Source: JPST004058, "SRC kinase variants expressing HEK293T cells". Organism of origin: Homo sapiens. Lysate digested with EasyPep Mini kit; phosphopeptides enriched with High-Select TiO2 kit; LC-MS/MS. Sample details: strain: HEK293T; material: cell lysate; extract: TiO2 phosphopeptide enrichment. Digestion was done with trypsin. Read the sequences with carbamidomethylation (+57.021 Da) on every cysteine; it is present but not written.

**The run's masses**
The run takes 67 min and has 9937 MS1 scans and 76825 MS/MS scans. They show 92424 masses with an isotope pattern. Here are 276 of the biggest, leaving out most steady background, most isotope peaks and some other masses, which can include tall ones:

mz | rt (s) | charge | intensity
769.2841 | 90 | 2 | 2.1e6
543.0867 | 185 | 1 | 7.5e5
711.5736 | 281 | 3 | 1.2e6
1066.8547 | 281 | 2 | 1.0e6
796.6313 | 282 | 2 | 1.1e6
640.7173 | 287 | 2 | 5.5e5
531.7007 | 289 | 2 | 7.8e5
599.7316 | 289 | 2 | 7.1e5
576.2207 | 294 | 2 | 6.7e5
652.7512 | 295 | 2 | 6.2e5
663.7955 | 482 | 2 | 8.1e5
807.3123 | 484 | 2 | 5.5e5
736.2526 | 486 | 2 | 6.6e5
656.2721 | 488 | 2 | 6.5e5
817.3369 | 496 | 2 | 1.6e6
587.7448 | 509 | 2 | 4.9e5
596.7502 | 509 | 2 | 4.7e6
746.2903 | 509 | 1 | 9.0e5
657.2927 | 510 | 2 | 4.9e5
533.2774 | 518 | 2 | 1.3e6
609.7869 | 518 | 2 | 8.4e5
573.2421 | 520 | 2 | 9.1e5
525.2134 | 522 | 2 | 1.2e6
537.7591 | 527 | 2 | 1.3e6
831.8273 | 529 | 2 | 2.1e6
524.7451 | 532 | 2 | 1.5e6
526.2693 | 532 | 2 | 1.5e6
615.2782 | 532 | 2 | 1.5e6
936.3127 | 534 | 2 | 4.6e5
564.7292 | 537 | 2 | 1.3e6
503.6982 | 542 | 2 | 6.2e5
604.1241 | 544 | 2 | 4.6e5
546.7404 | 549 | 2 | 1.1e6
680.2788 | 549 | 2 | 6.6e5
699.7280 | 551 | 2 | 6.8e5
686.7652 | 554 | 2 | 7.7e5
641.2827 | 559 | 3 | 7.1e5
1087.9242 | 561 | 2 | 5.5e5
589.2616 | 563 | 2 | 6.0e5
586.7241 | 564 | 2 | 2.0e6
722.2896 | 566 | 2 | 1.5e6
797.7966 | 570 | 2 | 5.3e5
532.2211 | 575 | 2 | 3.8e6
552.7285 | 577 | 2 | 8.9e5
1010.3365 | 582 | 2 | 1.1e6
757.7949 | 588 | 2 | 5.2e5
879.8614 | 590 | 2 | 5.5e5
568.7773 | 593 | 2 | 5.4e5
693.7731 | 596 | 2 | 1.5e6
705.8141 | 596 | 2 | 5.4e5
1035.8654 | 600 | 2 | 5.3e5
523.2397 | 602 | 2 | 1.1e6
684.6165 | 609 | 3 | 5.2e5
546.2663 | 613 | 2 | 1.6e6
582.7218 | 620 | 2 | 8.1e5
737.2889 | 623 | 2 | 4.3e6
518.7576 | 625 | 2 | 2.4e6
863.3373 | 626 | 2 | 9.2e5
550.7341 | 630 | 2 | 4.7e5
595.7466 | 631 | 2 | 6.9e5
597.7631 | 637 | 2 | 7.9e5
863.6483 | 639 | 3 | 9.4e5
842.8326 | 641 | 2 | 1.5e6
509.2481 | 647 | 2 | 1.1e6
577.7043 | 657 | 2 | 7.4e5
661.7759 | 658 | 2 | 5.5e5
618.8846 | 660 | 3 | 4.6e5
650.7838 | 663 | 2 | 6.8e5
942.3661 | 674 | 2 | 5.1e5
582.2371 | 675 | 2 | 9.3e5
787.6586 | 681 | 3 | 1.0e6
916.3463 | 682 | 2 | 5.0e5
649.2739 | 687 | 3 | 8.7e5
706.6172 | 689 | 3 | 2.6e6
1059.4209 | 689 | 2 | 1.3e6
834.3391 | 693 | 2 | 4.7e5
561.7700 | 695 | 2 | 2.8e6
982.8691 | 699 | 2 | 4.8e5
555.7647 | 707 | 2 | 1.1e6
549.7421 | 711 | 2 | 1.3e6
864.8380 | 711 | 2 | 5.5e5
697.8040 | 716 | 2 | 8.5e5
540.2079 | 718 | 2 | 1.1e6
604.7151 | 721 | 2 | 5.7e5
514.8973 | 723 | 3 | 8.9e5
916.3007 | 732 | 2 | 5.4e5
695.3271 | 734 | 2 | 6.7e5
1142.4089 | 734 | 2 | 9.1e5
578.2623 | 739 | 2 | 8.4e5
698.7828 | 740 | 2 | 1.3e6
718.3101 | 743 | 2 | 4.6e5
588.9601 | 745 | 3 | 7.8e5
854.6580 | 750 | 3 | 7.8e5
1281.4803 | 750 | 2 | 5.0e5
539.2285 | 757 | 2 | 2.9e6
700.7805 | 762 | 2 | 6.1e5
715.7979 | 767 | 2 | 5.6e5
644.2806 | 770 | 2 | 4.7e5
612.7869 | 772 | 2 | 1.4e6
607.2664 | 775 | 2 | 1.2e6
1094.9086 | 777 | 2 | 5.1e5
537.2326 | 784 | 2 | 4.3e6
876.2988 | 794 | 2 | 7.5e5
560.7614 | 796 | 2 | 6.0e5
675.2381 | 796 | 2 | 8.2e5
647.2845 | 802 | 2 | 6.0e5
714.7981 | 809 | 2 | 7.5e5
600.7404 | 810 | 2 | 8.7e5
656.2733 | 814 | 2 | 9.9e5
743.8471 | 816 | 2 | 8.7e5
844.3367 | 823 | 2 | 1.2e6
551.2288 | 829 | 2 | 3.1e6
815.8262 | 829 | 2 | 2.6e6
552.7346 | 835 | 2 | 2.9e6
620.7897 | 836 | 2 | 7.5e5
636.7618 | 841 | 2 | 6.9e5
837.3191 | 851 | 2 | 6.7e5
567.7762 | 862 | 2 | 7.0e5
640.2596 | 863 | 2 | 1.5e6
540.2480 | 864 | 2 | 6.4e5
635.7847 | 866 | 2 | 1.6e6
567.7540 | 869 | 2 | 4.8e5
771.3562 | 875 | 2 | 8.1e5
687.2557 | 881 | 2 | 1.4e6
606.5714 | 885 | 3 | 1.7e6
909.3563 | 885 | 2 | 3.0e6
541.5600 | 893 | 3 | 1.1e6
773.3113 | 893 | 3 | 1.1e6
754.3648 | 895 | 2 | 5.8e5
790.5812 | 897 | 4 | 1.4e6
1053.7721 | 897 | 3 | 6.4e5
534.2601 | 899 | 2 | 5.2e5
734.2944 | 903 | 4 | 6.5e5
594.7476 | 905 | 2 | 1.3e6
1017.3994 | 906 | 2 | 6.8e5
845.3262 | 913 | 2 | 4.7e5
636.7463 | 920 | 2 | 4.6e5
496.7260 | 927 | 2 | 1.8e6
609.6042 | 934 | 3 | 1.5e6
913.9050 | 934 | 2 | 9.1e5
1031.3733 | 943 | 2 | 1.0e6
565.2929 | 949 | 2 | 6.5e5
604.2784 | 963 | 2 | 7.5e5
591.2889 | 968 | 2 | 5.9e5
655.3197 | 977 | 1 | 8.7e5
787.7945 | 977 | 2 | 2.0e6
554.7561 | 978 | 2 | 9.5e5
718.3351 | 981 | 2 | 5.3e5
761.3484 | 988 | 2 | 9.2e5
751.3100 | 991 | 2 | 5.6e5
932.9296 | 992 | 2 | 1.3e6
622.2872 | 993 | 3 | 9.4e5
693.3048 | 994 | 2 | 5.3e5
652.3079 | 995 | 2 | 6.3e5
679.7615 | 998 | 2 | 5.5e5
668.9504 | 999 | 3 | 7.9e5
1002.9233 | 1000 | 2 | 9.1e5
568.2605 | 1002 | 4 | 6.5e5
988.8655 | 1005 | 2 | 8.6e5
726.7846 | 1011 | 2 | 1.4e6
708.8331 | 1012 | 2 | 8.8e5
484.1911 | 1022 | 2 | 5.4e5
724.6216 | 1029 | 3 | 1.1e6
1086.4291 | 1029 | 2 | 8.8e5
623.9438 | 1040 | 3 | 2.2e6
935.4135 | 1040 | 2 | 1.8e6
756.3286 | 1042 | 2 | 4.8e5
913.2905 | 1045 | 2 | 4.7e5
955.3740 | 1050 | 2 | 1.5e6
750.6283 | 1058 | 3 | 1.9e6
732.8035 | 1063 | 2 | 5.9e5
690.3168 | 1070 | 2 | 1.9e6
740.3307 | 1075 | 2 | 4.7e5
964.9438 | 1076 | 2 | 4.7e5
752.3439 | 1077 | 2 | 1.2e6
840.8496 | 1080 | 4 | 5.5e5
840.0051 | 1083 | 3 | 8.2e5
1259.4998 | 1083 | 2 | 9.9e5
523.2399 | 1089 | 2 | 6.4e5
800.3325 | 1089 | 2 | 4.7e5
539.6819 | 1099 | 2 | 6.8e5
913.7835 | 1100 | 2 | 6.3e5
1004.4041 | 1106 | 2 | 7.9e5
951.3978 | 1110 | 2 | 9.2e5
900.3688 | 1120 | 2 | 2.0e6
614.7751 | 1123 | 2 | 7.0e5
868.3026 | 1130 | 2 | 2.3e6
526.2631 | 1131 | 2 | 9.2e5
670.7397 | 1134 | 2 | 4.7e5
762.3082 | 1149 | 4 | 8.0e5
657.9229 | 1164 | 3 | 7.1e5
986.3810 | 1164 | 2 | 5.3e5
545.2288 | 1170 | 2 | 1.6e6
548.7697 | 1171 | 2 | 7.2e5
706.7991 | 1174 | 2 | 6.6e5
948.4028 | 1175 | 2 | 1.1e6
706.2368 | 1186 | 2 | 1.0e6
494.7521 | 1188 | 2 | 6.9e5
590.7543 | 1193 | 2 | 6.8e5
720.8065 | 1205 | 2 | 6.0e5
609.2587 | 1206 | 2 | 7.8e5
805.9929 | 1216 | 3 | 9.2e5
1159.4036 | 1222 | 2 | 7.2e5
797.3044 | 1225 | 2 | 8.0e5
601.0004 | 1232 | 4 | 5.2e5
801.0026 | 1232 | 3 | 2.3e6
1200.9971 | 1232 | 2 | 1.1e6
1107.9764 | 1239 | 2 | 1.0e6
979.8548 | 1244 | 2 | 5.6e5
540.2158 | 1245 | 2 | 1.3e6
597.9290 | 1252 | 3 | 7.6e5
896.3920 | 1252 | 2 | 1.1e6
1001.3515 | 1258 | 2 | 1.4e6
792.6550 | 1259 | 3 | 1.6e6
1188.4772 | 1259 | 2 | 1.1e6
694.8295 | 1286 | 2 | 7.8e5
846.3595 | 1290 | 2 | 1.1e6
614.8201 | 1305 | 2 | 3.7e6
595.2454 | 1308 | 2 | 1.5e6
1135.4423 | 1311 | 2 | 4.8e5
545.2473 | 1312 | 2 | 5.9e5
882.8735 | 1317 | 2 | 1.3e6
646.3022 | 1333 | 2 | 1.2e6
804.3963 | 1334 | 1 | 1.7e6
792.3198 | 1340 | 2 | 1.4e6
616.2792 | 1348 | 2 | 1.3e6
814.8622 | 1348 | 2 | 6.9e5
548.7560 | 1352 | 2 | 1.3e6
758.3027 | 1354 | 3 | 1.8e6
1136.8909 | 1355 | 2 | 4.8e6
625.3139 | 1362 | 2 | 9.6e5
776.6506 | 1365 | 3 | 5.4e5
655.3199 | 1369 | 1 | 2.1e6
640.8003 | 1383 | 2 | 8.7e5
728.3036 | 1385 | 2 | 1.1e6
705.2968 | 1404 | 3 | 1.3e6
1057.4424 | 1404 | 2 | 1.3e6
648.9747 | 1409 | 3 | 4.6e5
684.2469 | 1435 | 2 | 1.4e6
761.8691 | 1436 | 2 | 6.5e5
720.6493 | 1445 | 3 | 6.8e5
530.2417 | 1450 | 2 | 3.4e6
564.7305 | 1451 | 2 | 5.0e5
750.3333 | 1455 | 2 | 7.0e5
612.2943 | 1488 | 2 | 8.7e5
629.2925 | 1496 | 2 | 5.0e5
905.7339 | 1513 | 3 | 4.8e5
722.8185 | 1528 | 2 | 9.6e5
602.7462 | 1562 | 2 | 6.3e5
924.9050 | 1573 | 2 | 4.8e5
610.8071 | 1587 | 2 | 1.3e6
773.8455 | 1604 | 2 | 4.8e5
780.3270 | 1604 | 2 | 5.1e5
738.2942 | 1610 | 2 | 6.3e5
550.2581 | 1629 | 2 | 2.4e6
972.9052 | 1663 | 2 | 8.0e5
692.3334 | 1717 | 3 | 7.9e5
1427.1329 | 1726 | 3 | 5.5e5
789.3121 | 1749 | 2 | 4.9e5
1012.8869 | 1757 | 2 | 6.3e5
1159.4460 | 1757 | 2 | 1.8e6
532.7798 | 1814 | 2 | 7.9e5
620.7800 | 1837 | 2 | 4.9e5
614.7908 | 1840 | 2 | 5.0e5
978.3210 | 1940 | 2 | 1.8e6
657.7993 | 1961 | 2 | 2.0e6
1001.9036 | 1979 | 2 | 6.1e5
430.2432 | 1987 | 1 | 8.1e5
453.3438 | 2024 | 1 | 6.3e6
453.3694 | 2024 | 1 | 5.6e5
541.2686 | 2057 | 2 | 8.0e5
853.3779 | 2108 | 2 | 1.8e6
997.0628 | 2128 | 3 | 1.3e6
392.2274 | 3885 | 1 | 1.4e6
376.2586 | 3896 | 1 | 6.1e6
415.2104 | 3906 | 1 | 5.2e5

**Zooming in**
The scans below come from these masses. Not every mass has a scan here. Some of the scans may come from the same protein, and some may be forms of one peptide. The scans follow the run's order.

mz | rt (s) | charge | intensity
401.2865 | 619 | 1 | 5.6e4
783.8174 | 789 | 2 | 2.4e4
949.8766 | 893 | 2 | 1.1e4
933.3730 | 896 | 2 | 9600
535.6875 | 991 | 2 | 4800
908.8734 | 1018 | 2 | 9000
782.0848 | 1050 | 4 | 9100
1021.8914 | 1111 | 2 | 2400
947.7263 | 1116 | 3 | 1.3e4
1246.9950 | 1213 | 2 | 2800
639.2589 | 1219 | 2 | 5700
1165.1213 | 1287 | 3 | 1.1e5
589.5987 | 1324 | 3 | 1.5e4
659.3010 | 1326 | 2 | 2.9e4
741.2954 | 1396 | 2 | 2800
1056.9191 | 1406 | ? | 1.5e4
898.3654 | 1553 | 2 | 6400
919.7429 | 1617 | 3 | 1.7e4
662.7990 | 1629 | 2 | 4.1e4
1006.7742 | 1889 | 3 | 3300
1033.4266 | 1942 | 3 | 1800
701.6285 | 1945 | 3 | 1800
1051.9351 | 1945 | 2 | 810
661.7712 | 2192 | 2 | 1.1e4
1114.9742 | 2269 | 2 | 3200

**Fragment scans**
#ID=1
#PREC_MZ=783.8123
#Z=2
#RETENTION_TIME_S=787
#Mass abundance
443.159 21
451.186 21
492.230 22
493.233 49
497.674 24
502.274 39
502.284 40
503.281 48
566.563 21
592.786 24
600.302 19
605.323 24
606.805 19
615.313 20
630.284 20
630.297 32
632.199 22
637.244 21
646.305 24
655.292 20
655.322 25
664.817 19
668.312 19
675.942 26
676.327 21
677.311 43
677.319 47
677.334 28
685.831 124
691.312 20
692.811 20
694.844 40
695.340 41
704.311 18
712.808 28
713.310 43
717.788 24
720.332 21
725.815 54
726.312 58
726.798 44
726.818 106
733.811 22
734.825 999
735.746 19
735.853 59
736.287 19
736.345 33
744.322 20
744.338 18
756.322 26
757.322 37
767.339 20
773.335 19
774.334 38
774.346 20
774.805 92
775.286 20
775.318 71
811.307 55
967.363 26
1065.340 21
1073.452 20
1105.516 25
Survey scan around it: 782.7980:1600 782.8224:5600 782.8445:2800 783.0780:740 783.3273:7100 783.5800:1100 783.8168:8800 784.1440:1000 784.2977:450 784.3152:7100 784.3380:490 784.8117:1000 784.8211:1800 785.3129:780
What each peak is: 502.28 (y4), 756.32 (y6 +SS(ph)), 811.31 (b6), 1065.34 (b8 +SS(ph)), 677.31 (y11-H3PO4++), 717.79 (y11-NH3++), 967.36 (b8-H3PO4), 734.83 (parent-H3PO4++), 774.81 (parent-H2O++), 775.29 (parent-NH3++)
Interpretation: DRTS(ph)RDSS(ph)PVMR (confidence 45%); DRT(ph)SRDSS(ph)PVMR (confidence 25%); DRTS(ph)RDS(ph)SPVMR (confidence 5%)
The fragments leave the site open.
Source protein: Retinoblastoma-like protein 2 (RBL2, Q08999), if the peptide is right

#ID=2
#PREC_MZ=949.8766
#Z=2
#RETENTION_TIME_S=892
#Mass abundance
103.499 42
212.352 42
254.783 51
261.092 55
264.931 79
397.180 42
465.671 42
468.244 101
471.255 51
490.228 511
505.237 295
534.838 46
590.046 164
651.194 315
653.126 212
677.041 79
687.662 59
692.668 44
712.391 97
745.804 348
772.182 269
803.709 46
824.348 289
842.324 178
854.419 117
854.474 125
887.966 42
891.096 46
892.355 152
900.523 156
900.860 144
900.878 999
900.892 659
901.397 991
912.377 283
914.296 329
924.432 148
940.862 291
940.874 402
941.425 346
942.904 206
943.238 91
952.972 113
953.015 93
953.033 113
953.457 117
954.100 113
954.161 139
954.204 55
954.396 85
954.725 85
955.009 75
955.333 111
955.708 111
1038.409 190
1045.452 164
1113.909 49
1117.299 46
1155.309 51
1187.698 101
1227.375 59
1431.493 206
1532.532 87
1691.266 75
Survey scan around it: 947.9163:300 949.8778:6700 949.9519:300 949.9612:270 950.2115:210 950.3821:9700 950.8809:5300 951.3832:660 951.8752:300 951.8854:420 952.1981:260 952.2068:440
What each peak is: 505.24 (y5), 1431.49 (y12), 468.24 (b4), 900.89 (parent-H3PO4++), 940.87 (parent-H2O++), 901.40 (parent-H3PO4++ isotope)
Interpretation: (pyro)-QKIDDRDS(ph)DEEGASDR (confidence 60%)
Source protein: ATP-dependent RNA helicase DDX54 (DDX54, Q8TDD1), if the peptide is right

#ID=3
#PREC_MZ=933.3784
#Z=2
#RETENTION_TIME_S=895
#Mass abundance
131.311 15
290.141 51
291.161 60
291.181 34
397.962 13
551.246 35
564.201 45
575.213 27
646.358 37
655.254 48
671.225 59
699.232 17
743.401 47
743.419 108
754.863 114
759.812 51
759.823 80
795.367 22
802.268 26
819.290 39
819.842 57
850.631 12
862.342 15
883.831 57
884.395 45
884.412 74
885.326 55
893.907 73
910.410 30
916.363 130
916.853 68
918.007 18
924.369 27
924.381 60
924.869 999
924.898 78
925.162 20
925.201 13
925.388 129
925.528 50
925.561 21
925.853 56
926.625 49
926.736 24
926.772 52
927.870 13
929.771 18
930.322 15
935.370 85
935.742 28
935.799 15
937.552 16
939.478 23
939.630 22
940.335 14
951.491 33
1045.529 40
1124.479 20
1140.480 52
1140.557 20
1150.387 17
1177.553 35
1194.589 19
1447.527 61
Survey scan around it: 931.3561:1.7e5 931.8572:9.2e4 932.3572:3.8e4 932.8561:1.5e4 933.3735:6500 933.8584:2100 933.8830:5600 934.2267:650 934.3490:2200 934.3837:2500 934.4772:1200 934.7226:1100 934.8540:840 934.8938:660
What each peak is: 291.16 (y3 +SGK), 646.36 (y6 +NIQ), 743.40 (y7 +P), 910.41 (y8 +S(ph)), 819.29 (b7), 1447.53 (b12), 1194.59 (y11-H3PO4), 759.81 (y13-NH3++), 802.27 (b7-NH3), 884.40 (parent-H3PO4++), 924.37 (parent-H2O++), 924.87 (parent-NH3++)
Interpretation: QSDQDMNHS(ph)PNIQSGK (confidence 90%)
Source protein: Centrosome-associated protein 350 (CEP350, Q5VT06)

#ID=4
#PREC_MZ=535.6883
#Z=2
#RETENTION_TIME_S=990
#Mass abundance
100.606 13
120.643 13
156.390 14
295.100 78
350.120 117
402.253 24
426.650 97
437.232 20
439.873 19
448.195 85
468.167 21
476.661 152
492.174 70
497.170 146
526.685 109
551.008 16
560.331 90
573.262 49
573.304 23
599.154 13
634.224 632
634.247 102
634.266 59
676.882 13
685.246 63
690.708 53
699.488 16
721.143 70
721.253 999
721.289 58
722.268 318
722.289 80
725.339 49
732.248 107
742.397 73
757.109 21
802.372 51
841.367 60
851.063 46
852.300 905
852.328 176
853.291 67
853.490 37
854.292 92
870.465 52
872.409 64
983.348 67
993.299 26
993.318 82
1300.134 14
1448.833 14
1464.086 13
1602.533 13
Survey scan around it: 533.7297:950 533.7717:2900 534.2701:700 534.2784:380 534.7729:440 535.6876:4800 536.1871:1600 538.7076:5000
What each peak is: 634.22 (y4), 721.25 (y5 +S), 852.30 (y6 +M), 426.65 (y6++), 983.35 (y7 +M), 492.17 (y7++), 350.12 (b3 +SMM), 526.69 (parent-H2O++)
Interpretation: SMMSSY(ph)ER (confidence 85%)
Source protein: Protein SON (SON, P18583)

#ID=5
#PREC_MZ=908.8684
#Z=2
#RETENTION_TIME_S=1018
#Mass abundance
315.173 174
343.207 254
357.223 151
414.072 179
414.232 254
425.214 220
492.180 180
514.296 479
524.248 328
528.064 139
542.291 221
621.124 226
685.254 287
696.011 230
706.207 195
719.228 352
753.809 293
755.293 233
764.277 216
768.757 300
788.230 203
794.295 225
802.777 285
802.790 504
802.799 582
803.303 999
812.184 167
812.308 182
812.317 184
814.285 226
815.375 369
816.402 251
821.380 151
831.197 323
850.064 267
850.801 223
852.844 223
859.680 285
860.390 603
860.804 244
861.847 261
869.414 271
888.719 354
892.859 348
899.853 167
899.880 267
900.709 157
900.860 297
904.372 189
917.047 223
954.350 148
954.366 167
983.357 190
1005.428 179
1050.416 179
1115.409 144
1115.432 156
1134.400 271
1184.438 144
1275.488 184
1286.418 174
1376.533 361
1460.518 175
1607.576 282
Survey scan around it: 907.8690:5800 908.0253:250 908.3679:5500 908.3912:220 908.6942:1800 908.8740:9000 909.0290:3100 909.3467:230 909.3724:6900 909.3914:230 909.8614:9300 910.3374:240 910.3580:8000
What each peak is: 343.21 (y3 +PAR), 755.29 (y6 +ACT(ph)), 812.31 (y7 +G), 1115.41 (y10 +SDT), 1460.52 (y14), 802.80 (y16++ +SG), 414.23 (b5), 542.29 (b7 +GA), 904.37 (b10 +CSD), 1005.43 (b11 +T), 794.30 (y7-H2O), 815.38 (y8-H3PO4), 753.81 (y16-H3PO4++), 1275.49 (b14-H2O), 1376.53 (b15-H3PO4), 514.30 (a7), 899.85 (parent-H2O++), 803.30 (y16++ isotope)
Interpretation: LVSGGGACSDTGACT(ph)PAR (confidence 99%)
Source protein: Protein Hook homolog 1 (HOOK1, Q9UJC3)

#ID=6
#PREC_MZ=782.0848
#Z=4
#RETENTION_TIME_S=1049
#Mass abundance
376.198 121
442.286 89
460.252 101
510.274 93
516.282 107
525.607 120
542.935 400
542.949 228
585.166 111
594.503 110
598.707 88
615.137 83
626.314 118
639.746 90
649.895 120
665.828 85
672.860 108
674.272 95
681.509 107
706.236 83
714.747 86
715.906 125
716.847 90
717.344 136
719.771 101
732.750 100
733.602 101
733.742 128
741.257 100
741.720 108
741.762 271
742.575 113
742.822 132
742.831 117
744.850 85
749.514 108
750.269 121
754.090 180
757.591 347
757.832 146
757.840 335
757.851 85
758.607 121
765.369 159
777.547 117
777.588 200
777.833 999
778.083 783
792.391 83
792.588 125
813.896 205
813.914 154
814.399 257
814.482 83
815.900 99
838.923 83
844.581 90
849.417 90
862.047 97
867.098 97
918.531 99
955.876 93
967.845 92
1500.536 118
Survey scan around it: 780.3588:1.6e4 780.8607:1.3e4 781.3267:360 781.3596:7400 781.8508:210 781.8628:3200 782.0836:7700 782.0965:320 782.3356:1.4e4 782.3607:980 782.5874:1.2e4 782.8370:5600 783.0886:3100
What each peak is: 716.85 (y12++), 765.37 (y13++ +P), 813.90 (y14++ +P), 542.94 (y14+++), 849.42 (y15++ +A), 714.75 (b12++), 750.27 (b13++ +A), 706.24 (b12-NH3++), 741.26 (b13-H2O++), 741.76 (b13-NH3++), 757.59 (parent-H3PO4++++), 777.59 (parent-H2O++++), 777.83 (parent-NH3++++), 717.34 (y12++ isotope), 757.84 (parent-H3PO4++++ isotope), 778.08 (parent-NH3++++ isotope), 814.40 (y14++ isotope)
Interpretation: QRS(ph)HSGTS(ph)PDNTAPPPPPPRPQPSHS(ph)R (confidence 10%); QRS(ph)HSGTS(ph)PDNTAPPPPPPRPQPS(ph)HSR (confidence 10%); QRSHS(ph)GTS(ph)PDNTAPPPPPPRPQPSHS(ph)R (confidence 10%); QRSHS(ph)GTS(ph)PDNTAPPPPPPRPQPS(ph)HSR (confidence 10%)
The fragments leave the site open.
Source protein: RalBP1-associated Eps domain-containing protein 1 (REPS1, Q96D71), if the peptide is right

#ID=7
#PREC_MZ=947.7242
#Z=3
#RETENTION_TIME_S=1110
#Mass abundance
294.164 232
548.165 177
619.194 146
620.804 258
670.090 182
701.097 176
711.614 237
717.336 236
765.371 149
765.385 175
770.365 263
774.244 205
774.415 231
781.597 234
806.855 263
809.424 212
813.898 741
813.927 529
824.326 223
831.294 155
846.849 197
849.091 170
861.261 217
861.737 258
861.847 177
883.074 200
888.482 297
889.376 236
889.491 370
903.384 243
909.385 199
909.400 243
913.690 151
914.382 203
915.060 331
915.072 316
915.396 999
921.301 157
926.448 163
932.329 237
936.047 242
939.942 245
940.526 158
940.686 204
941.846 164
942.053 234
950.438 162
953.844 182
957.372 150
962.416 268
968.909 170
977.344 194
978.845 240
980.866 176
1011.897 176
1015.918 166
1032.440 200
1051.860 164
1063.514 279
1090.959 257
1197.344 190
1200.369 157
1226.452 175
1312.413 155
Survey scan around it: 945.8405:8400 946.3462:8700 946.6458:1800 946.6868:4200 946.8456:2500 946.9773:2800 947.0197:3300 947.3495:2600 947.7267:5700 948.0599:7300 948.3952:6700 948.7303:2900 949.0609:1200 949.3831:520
What each peak is: 765.37 (y13++), 813.90 (y14++ +P), 1312.41 (b12), 619.19 (b6-H3PO4), 1197.34 (b11-H2O), 915.06 (parent-H3PO4+++), 942.05 (parent-NH3+++), 915.40 (parent-H3PO4+++ isotope)
Interpretation: S(ph)HSGTS(ph)PDNTAPPPPPPRPQPS(ph)HSR (confidence 20%); S(ph)HSGTS(ph)PDNTAPPPPPPRPQPSHS(ph)R (confidence 15%)
The fragments leave the site open.
Source protein: RalBP1-associated Eps domain-containing protein 1 (REPS1, Q96D71), if the peptide is right

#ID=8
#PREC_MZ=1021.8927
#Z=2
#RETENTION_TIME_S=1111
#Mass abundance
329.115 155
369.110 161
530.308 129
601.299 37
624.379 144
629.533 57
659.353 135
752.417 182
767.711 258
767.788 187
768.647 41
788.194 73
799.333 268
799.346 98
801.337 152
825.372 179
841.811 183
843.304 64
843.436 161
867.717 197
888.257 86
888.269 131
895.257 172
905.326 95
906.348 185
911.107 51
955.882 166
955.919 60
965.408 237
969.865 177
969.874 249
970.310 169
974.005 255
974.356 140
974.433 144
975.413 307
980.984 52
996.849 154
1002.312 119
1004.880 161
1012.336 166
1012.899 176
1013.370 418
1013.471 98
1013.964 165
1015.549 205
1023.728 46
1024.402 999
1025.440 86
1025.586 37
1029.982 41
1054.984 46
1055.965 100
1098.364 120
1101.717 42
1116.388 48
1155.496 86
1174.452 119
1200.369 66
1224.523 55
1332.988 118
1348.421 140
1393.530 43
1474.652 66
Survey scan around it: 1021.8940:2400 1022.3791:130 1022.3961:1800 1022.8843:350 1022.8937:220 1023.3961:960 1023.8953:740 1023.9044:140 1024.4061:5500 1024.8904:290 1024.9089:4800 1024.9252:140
What each peak is: 530.31 (y4), 659.35 (y5 +E), 843.44 (y7 +SP), 1200.37 (b11), 1012.90 (parent-H2O++), 1013.37 (parent-NH3++)
Interpretation: ESDS(ph)AEGDEAESPEQQVR (confidence 30%); ES(ph)DSAEGDEAESPEQQVR (confidence 20%); ESDSAEGDEAES(ph)PEQQVR (confidence 10%)
The fragments leave the site open.
Source protein: DENN domain-containing protein 1A (DENND1A, Q8TEH3), if the peptide is right

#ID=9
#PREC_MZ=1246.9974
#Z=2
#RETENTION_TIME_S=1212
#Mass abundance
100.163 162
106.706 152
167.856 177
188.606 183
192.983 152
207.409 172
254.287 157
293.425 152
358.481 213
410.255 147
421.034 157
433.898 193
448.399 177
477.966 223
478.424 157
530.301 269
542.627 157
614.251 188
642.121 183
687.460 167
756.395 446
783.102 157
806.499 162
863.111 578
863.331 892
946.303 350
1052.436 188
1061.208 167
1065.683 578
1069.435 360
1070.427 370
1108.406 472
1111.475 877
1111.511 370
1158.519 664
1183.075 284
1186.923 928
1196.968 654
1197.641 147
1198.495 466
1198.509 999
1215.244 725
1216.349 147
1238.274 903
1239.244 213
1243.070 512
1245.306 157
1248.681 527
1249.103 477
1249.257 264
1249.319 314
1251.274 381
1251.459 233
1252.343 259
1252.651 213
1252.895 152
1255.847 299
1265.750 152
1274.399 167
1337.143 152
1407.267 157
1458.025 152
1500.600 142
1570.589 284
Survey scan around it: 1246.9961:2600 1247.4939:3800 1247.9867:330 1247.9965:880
What each peak is: 530.30 (y4), 756.40 (y6 +PE), 1052.44 (y8 +ES(ph)), 1570.59 (b14)
Interpretation: TLRES(ph)DSAEGDEAES(ph)PEQQVR (confidence 40%); T(ph)LRESDSAEGDEAES(ph)PEQQVR (confidence 30%); TLRESDS(ph)AEGDEAES(ph)PEQQVR (confidence 20%)
The fragments leave the site open.
Source protein: DENN domain-containing protein 1A (DENND1A, Q8TEH3)

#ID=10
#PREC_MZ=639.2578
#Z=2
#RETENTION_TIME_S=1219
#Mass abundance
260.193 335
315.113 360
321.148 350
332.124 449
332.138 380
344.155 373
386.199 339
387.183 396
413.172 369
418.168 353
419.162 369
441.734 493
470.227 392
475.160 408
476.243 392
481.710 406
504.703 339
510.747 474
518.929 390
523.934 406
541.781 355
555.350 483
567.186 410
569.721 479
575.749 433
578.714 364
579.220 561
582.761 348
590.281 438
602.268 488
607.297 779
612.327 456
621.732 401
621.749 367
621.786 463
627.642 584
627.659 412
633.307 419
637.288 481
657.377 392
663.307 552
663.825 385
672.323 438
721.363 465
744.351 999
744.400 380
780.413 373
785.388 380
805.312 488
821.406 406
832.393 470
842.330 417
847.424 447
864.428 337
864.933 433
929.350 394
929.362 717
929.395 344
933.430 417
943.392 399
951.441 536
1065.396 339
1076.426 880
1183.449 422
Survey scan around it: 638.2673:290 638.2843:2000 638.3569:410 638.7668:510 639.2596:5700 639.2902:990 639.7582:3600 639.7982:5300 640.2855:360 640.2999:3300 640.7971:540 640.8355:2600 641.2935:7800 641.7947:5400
What each peak is: 260.19 (y2 +IK), 842.33 (y7), 929.36 (y8 +S), 1076.43 (y9 +F), 744.35 (y7-H3PO4), 332.12 (b3-NH3), 418.17 (b4-H2O), 419.16 (b4-NH3), 805.31 (b8-H3PO4)
Interpretation: SNFSNS(ph)ADDIK (confidence 98%)
Source protein: Chromobox protein homolog 5 (CBX5, P45973)

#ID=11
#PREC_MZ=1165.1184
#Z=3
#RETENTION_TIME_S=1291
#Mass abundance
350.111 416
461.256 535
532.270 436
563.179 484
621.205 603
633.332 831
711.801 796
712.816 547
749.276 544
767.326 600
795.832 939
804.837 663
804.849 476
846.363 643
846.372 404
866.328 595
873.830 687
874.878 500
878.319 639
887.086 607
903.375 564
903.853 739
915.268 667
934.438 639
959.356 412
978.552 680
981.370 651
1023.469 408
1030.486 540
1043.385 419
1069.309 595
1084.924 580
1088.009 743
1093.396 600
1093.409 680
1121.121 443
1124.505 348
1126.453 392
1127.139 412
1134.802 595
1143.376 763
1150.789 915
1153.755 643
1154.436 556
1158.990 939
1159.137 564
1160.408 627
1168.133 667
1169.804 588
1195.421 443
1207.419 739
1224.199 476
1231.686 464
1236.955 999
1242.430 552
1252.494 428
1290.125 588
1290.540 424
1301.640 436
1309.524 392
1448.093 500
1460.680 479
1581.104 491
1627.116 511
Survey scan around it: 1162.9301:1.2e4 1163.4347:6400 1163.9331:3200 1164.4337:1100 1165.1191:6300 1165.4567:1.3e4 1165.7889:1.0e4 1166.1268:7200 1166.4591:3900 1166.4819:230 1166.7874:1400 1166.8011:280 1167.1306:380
What each peak is: 532.27 (y5), 633.33 (y6 +T), 1252.49 (y12), 1309.52 (y13 +G), 711.80 (y14++ +I), 804.85 (y16++ +GE), 1126.45 (y21++), 915.27 (b10), 1242.43 (b13 +PTE), 767.33 (y15-H2O++), 795.83 (y16-H2O++)
Interpretation: EGGGDSSASS(ph)PTEEEQEQGEIGACSDEGTAQEGK (confidence 25%); EGGGDSS(ph)ASSPTEEEQEQGEIGACSDEGTAQEGK (confidence 10%); EGGGDSSAS(ph)SPTEEEQEQGEIGACSDEGTAQEGK (confidence 10%); EGGGDS(ph)SASSPTEEEQEQGEIGACSDEGTAQEGK (confidence 10%)
The fragments leave the site open.
Source protein: MARCKS-related protein (MARCKSL1, P49006), if the peptide is right

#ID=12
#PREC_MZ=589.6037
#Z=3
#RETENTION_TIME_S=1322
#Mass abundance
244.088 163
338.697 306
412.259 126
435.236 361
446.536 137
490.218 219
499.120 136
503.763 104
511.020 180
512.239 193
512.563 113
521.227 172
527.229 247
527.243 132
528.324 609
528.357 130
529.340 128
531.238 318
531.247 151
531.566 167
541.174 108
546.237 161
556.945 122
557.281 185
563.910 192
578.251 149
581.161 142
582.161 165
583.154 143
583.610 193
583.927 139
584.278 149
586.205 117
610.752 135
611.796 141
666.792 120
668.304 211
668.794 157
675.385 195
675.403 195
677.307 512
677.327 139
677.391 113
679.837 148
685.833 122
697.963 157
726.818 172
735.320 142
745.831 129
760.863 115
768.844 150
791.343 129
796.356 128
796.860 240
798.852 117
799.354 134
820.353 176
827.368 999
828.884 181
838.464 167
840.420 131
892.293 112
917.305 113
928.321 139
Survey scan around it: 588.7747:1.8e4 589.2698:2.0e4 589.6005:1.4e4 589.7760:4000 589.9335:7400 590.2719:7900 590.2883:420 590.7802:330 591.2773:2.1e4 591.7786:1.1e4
What each peak is: 435.24 (y3 +PYR), 677.31 (y10++), 490.22 (y11+++ +D), 798.85 (y12++ +Q), 827.37 (y13++ +G), 512.24 (b8++), 666.79 (b11++ +GHD), 796.86 (b13++ +PY), 668.30 (y10-H2O++), 668.79 (y10-NH3++), 556.95 (parent-H3PO4+++), 583.61 (parent-H2O+++), 583.93 (parent-NH3+++), 557.28 (parent-H3PO4+++ isotope), 799.35 (y12++ isotope)
Interpretation: LGQDPY(ph)RLGHDPYR (confidence 90%)
Source protein: Protein SON (SON, P18583)

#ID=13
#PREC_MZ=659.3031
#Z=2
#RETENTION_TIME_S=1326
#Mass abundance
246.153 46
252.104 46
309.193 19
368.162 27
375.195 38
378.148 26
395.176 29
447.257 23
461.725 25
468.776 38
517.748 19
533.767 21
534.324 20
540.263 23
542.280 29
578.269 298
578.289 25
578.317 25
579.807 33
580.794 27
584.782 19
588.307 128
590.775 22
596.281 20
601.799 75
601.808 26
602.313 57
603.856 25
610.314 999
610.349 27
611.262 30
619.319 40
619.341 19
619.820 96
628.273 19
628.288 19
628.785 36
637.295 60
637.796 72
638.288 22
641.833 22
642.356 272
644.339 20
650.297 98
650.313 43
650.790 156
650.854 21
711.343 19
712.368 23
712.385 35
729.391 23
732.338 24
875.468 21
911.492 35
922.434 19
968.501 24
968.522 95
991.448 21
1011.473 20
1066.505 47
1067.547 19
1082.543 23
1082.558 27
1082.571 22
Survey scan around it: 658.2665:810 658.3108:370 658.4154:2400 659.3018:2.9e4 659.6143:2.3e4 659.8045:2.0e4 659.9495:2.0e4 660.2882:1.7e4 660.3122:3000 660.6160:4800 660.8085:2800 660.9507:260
What each peak is: 246.15 (y2 +AR), 375.20 (y3 +E), 642.36 (y6 +PGL), 729.39 (y7 +S), 1066.51 (y10 +GS(ph)L), 590.78 (y11++ +N), 712.37 (y7-NH3), 911.49 (y9-H3PO4), 991.45 (y9-H2O), 968.52 (y10-H3PO4), 1082.56 (y11-H3PO4), 378.15 (b4-H3PO4), 578.27 (b6-H3PO4), 732.34 (b8-H3PO4), 610.31 (parent-H3PO4++), 650.30 (parent-H2O++), 650.79 (parent-NH3++)
Interpretation: HNGS(ph)LSPGLEAR (confidence 60%); HNGSLS(ph)PGLEAR (confidence 40%)
The fragments leave the site open.
Source protein: 182 kDa tankyrase-1-binding protein (TNKS1BP1, Q9C0C2)

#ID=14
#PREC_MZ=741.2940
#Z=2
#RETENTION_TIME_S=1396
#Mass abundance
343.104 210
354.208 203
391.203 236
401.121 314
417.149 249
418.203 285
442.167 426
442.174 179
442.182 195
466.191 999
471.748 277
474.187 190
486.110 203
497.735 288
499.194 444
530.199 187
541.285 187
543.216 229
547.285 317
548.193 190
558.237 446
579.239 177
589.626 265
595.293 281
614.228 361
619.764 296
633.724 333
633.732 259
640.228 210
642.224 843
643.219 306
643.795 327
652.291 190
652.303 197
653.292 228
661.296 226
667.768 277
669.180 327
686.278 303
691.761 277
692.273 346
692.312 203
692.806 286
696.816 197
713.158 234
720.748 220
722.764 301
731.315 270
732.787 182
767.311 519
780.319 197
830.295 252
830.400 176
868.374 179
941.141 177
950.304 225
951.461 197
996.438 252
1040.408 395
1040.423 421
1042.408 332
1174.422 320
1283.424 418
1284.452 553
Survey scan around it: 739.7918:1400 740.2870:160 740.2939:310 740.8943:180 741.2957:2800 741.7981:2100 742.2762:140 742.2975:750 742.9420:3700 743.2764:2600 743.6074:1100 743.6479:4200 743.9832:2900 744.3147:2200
What each peak is: 466.19 (y3 +MCR), 652.29 (y5 +SV), 767.31 (y6 +D), 868.37 (y7 +T), 1040.41 (y9 +GD), 1283.42 (y10 +Y(ph)), 642.22 (y10++), 691.76 (y11++ +V), 442.17 (b3 +VVY(ph)), 499.19 (b4 +G), 614.23 (b5 +D), 830.30 (b7 +TD), 633.72 (y10-NH3++), 692.31 (parent-H3PO4++), 732.79 (parent-NH3++)
Interpretation: VVY(ph)GDTDSVMCR (confidence 99%)
Source protein: DNA polymerase delta catalytic subunit (POLD1, P28340)

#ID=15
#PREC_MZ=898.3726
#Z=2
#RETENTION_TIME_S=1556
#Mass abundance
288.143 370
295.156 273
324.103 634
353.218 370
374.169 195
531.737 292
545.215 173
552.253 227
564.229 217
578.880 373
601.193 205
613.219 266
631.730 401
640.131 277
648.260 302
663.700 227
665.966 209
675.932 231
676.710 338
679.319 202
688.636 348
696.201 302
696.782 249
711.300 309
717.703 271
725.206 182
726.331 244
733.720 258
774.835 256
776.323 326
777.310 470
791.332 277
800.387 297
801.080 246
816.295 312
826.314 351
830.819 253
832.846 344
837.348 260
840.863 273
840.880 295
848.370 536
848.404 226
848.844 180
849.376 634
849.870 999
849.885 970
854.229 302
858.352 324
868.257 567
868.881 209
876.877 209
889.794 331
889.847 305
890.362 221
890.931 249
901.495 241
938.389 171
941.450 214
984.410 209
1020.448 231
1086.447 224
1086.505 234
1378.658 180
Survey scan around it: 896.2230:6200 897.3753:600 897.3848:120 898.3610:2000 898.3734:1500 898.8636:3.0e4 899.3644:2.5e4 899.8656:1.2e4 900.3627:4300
What each peak is: 564.23 (y4), 711.30 (y5 +F), 826.31 (y6 +D), 1020.45 (y8 +PP), 324.10 (b2 +RS(ph)), 776.32 (b13-H3PO4++), 816.30 (b13-H2O++), 849.38 (parent-H3PO4++), 889.85 (parent-NH3++), 849.87 (parent-H3PO4++ isotope), 849.89 (parent-H3PO4++ isotope)
Interpretation: RS(ph)PPEEPPDFCCPK (confidence 70%)
Source protein: NF-kappa-B essential modulator (IKBKG, Q9Y6K9), if the peptide is right

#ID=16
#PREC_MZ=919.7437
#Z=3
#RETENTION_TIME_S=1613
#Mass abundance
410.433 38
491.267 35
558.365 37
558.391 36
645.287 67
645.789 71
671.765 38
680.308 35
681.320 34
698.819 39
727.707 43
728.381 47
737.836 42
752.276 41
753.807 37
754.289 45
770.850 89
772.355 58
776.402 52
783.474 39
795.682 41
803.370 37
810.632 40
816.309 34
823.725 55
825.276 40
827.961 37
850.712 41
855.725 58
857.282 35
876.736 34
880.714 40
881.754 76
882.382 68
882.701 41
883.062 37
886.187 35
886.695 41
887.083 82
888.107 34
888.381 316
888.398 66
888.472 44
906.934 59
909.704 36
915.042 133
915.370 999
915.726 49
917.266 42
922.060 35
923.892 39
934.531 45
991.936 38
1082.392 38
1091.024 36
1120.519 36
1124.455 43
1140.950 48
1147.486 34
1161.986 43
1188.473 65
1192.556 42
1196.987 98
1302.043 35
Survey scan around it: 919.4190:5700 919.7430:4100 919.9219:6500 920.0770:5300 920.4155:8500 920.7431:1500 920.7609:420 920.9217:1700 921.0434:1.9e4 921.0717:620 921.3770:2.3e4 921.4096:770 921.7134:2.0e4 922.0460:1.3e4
What each peak is: no ion series assigned
Interpretation: unidentified

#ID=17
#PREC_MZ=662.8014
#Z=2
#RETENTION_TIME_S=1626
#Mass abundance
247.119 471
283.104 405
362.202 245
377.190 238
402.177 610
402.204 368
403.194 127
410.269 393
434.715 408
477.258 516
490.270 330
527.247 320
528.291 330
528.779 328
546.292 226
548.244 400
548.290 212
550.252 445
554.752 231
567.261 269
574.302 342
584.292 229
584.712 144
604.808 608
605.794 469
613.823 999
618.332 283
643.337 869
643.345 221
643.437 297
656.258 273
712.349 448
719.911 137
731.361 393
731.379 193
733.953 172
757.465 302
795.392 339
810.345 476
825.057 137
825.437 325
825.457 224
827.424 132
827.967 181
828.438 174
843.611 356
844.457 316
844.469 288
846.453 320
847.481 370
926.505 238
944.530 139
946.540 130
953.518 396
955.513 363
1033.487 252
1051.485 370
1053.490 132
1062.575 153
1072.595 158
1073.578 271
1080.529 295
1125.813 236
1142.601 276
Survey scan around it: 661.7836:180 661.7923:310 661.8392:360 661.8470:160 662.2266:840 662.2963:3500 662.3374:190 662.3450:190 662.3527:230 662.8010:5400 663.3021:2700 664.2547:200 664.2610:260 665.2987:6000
What each peak is: 362.20 (y3 +QSK), 546.29 (y5 +PS), 643.35 (y6 +P), 810.35 (y7 +S(ph)), 1051.49 (y9 +QL), 402.18 (b3 +CLQ), 825.44 (y8-H3PO4), 953.52 (y9-H3PO4), 1033.49 (y9-H2O), 477.26 (y9-H3PO4++), 584.29 (b5-H3PO4), 1080.53 (b10-H3PO4), 613.82 (parent-H3PO4++)
Interpretation: CLQLS(ph)PPSQSK (confidence 99%)
Source protein: MAP kinase-interacting serine/threonine-protein kinase 2 (MKNK2, Q9HBH9)

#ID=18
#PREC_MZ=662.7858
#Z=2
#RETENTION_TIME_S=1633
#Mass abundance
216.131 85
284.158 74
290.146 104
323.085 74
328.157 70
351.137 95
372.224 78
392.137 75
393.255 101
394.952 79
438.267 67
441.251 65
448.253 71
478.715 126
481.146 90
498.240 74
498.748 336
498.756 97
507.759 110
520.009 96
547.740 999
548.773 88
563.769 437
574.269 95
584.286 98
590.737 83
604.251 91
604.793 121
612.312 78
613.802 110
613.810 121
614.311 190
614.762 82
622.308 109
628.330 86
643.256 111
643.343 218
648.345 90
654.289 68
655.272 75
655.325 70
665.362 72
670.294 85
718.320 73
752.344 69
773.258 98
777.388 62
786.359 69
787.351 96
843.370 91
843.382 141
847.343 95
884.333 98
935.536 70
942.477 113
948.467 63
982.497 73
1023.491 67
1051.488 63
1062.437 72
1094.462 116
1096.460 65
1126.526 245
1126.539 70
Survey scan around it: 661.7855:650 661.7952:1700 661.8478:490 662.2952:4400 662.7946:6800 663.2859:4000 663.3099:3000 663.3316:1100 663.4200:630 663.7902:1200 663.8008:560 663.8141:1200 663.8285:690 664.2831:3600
What each peak is: 290.15 (y2 +DR), 604.25 (y5 +PGC), 884.33 (y7 +IS(ph)), 1094.46 (y9 +PL), 547.74 (y9++), 786.36 (y7-H3PO4), 498.75 (y9-H3PO4++), 613.80 (parent-H3PO4++)
Interpretation: TEPLIS(ph)PGCDR (confidence 90%)
Source protein: Consortin (CNST, Q6PJW8)

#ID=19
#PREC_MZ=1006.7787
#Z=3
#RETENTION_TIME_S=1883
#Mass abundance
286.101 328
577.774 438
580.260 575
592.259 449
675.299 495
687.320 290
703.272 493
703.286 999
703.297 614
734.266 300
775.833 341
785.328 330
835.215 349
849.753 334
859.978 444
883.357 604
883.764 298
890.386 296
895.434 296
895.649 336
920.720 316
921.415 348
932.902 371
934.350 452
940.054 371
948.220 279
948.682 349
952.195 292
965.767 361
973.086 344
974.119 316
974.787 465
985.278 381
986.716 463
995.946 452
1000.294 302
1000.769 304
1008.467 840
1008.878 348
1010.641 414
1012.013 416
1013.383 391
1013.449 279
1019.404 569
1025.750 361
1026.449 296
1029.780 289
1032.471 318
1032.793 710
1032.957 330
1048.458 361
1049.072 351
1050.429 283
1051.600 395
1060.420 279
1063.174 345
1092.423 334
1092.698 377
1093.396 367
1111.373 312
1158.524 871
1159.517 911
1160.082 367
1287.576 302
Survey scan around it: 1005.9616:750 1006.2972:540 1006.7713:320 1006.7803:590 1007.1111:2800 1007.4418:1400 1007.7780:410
What each peak is: 1158.52 (y9), 883.36 (y14++), 932.90 (y15++ +V), 973.09 (y26+++), 703.29 (b7), 974.12 (parent-H3PO4+++), 1000.77 (parent-H2O+++)
Interpretation: TSADAQEPASPVVSPQQS(ph)PPTS(ph)PHTWR (confidence 30%); TSADAQEPASPVVS(ph)PQQS(ph)PPTSPHTWR (confidence 10%); TSADAQEPASPVVS(ph)PQQSPPTS(ph)PHTWR (confidence 5%)
The fragments leave the site open.
Source protein: RalBP1-associated Eps domain-containing protein 1 (REPS1, Q96D71), if the peptide is right

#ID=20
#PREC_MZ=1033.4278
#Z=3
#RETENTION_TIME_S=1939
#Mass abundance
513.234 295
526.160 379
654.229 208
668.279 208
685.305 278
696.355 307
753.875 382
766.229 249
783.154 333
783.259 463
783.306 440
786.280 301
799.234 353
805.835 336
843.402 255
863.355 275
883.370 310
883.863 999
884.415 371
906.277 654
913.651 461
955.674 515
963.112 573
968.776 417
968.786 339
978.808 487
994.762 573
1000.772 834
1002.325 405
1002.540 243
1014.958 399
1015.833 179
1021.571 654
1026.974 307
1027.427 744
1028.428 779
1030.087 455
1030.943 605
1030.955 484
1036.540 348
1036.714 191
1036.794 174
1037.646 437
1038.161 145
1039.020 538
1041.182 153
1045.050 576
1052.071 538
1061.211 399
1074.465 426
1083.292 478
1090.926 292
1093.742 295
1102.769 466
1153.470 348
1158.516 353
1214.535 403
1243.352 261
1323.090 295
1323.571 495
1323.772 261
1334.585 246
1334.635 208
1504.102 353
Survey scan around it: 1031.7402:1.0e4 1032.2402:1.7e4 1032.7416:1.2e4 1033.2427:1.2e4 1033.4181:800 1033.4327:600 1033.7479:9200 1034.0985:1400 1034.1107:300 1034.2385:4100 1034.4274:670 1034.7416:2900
What each peak is: 696.36 (y5), 863.36 (y6 +S(ph)), 1158.52 (y9 +PPT), 883.37 (y14++), 1030.96 (y17++ +PVV), 1074.47 (y18++ +S), 526.16 (b5), 783.26 (b7 +QE), 1214.54 (y21-NH3++), 766.23 (b7-NH3), 1000.77 (parent-H3PO4+++), 1027.43 (parent-H2O+++)
Interpretation: TS(ph)ADAQEPASPVVSPQQS(ph)PPTS(ph)PHTWR (confidence 25%); T(ph)SADAQEPASPVVSPQQS(ph)PPTS(ph)PHTWR (confidence 15%); TS(ph)ADAQEPASPVVS(ph)PQQSPPTS(ph)PHTWR (confidence 15%); T(ph)SADAQEPASPVVS(ph)PQQSPPTS(ph)PHTWR (confidence 15%)
The fragments leave the site open.
Source protein: RalBP1-associated Eps domain-containing protein 1 (REPS1, Q96D71), if the peptide is right

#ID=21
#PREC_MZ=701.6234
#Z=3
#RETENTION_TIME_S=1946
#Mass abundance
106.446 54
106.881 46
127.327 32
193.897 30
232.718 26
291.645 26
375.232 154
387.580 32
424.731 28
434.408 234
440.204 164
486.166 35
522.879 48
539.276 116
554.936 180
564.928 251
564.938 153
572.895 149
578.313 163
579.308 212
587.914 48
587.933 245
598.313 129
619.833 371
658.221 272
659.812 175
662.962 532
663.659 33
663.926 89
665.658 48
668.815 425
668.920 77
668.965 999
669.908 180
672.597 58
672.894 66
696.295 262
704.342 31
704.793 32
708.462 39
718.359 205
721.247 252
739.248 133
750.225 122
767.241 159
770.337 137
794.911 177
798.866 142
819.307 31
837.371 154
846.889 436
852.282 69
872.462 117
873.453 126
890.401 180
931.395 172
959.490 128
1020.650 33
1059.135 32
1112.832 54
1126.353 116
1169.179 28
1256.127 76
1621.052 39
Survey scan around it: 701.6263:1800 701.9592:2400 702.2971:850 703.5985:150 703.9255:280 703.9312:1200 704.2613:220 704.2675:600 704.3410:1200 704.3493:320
What each peak is: 375.23 (y3 +LSR), 872.46 (y8), 959.49 (y9 +S), 578.31 (y11++ +PV), 668.82 (y12++ +T(ph)), 718.36 (y13++ +V), 846.89 (y15++ +PC), 564.93 (y15+++), 767.24 (b6), 619.83 (y12-H3PO4++), 659.81 (y12-H2O++), 750.23 (b6-NH3), 1126.35 (b9-H2O), 739.25 (a6), 668.97 (parent-H3PO4+++)
Interpretation: ENS(ph)PCVT(ph)PVSTATHSLSR (confidence 90%)
Source protein: Retinoblastoma-like protein 2 (RBL2, Q08999)

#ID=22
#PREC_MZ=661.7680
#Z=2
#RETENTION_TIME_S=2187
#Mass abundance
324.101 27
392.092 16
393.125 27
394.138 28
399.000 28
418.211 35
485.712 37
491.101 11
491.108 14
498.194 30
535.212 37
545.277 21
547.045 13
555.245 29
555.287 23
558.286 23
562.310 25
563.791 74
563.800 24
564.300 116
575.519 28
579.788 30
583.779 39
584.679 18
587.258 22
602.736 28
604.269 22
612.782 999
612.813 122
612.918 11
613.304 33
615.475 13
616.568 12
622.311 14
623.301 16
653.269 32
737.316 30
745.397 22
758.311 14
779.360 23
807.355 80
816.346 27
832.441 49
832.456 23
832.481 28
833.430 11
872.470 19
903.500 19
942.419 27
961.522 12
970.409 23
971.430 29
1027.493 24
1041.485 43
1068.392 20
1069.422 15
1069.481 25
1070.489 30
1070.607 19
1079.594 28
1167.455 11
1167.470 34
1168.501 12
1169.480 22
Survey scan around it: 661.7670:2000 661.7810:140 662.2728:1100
What each peak is: 745.40 (y6), 832.44 (y7 +S), 324.10 (b2 +RS(ph)), 491.11 (b3 +S(ph)), 393.13 (b3-H3PO4), 612.78 (parent-H3PO4++)
Interpretation: RS(ph)S(ph)SRSTEPR (confidence 75%)
Source protein: Voltage-dependent calcium channel gamma-3 subunit (CACNG3, O60359), if the peptide is right

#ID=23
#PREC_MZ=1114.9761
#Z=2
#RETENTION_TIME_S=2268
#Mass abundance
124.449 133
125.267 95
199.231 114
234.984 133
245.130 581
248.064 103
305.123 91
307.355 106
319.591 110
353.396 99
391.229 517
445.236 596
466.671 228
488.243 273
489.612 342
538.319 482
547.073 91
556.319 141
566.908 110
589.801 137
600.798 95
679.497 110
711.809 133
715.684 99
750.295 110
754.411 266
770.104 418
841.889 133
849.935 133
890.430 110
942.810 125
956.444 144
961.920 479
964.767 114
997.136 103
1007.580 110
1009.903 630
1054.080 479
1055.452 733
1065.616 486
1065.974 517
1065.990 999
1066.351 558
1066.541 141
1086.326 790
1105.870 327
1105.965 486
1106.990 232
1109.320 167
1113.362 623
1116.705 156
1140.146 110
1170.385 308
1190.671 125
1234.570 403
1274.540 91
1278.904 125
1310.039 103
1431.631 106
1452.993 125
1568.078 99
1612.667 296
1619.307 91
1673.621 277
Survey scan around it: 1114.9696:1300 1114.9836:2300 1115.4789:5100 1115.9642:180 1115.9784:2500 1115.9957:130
What each peak is: 488.24 (y4), 1673.62 (y14), 1009.90 (y17++ +PTF), 556.32 (b5), 754.41 (b7 +PT), 1612.67 (b14), 391.23 (b4-H2O), 1065.99 (parent-H3PO4++), 1105.97 (parent-H2O++)
Interpretation: PLPTFPTSECTS(ph)DVEPDTR (confidence 20%); PLPTFPTS(ph)ECTSDVEPDTR (confidence 10%); PLPTFPTSECT(ph)SDVEPDTR (confidence 5%)
The fragments leave the site open.
Source protein: ATP-dependent RNA helicase DDX54 (DDX54, Q8TDD1), if the peptide is right

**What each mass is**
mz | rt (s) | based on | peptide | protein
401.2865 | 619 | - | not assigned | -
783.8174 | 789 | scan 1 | DRTS(ph)RDSS(ph)PVMR (only a guess) | RBL2, if the peptide is right
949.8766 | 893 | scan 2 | (pyro)-QKIDDRDS(ph)DEEGASDR (uncertain) | DDX54, if the peptide is right
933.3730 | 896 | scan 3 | QSDQDMNHS(ph)PNIQSGK | CEP350
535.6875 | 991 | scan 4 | SMMSSY(ph)ER | SON
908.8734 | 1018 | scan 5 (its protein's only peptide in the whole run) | LVSGGGACSDTGACT(ph)PAR | HOOK1 (rests on one peptide)
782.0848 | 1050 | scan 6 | QRS(ph)HSGTS(ph)PDNTAPPPPPPRPQPSHS(ph)R (only a guess) | REPS1, if the peptide is right
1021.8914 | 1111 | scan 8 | ESDS(ph)AEGDEAESPEQQVR (only a guess) | DENND1A, if the peptide is right
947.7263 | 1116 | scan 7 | S(ph)HSGTS(ph)PDNTAPPPPPPRPQPS(ph)HSR (only a guess) | REPS1, if the peptide is right
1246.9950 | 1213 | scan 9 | TLRES(ph)DSAEGDEAES(ph)PEQQVR (site uncertain) | DENND1A
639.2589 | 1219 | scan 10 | SNFSNS(ph)ADDIK | CBX5
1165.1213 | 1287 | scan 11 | EGGGDSSASS(ph)PTEEEQEQGEIGACSDEGTAQEGK (only a guess) | MARCKSL1, if the peptide is right
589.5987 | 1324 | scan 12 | LGQDPY(ph)RLGHDPYR | SON
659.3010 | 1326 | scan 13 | HNGS(ph)LSPGLEAR (site uncertain) | TNKS1BP1
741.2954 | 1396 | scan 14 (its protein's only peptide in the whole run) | VVY(ph)GDTDSVMCR | POLD1 (rests on one peptide)
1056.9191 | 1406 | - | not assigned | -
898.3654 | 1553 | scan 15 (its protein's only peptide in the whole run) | RS(ph)PPEEPPDFCCPK (uncertain) | IKBKG, if the peptide is right (rests on one peptide)
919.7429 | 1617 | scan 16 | not assigned | -
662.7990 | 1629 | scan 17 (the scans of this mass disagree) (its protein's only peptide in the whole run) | CLQLS(ph)PPSQSK | MKNK2 (rests on one peptide)
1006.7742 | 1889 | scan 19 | TSADAQEPASPVVSPQQS(ph)PPTS(ph)PHTWR (only a guess) | REPS1, if the peptide is right
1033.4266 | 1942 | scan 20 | TS(ph)ADAQEPASPVVSPQQS(ph)PPTS(ph)PHTWR (only a guess) | REPS1, if the peptide is right
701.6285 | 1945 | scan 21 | ENS(ph)PCVT(ph)PVSTATHSLSR | RBL2
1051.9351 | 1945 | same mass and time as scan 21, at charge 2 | ENS(ph)PCVT(ph)PVSTATHSLSR | RBL2
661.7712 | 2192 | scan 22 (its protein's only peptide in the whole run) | RS(ph)S(ph)SRSTEPR (uncertain) | CACNG3, if the peptide is right (rests on one peptide)
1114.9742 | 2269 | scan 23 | PLPTFPTSECTS(ph)DVEPDTR (only a guess) | DDX54, if the peptide is right

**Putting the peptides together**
- Scans 4 and 12: 2 peptides of Protein SON (SON, P18583). These scans cover residues 944-957 and 1008-1015 of its 2426 residues.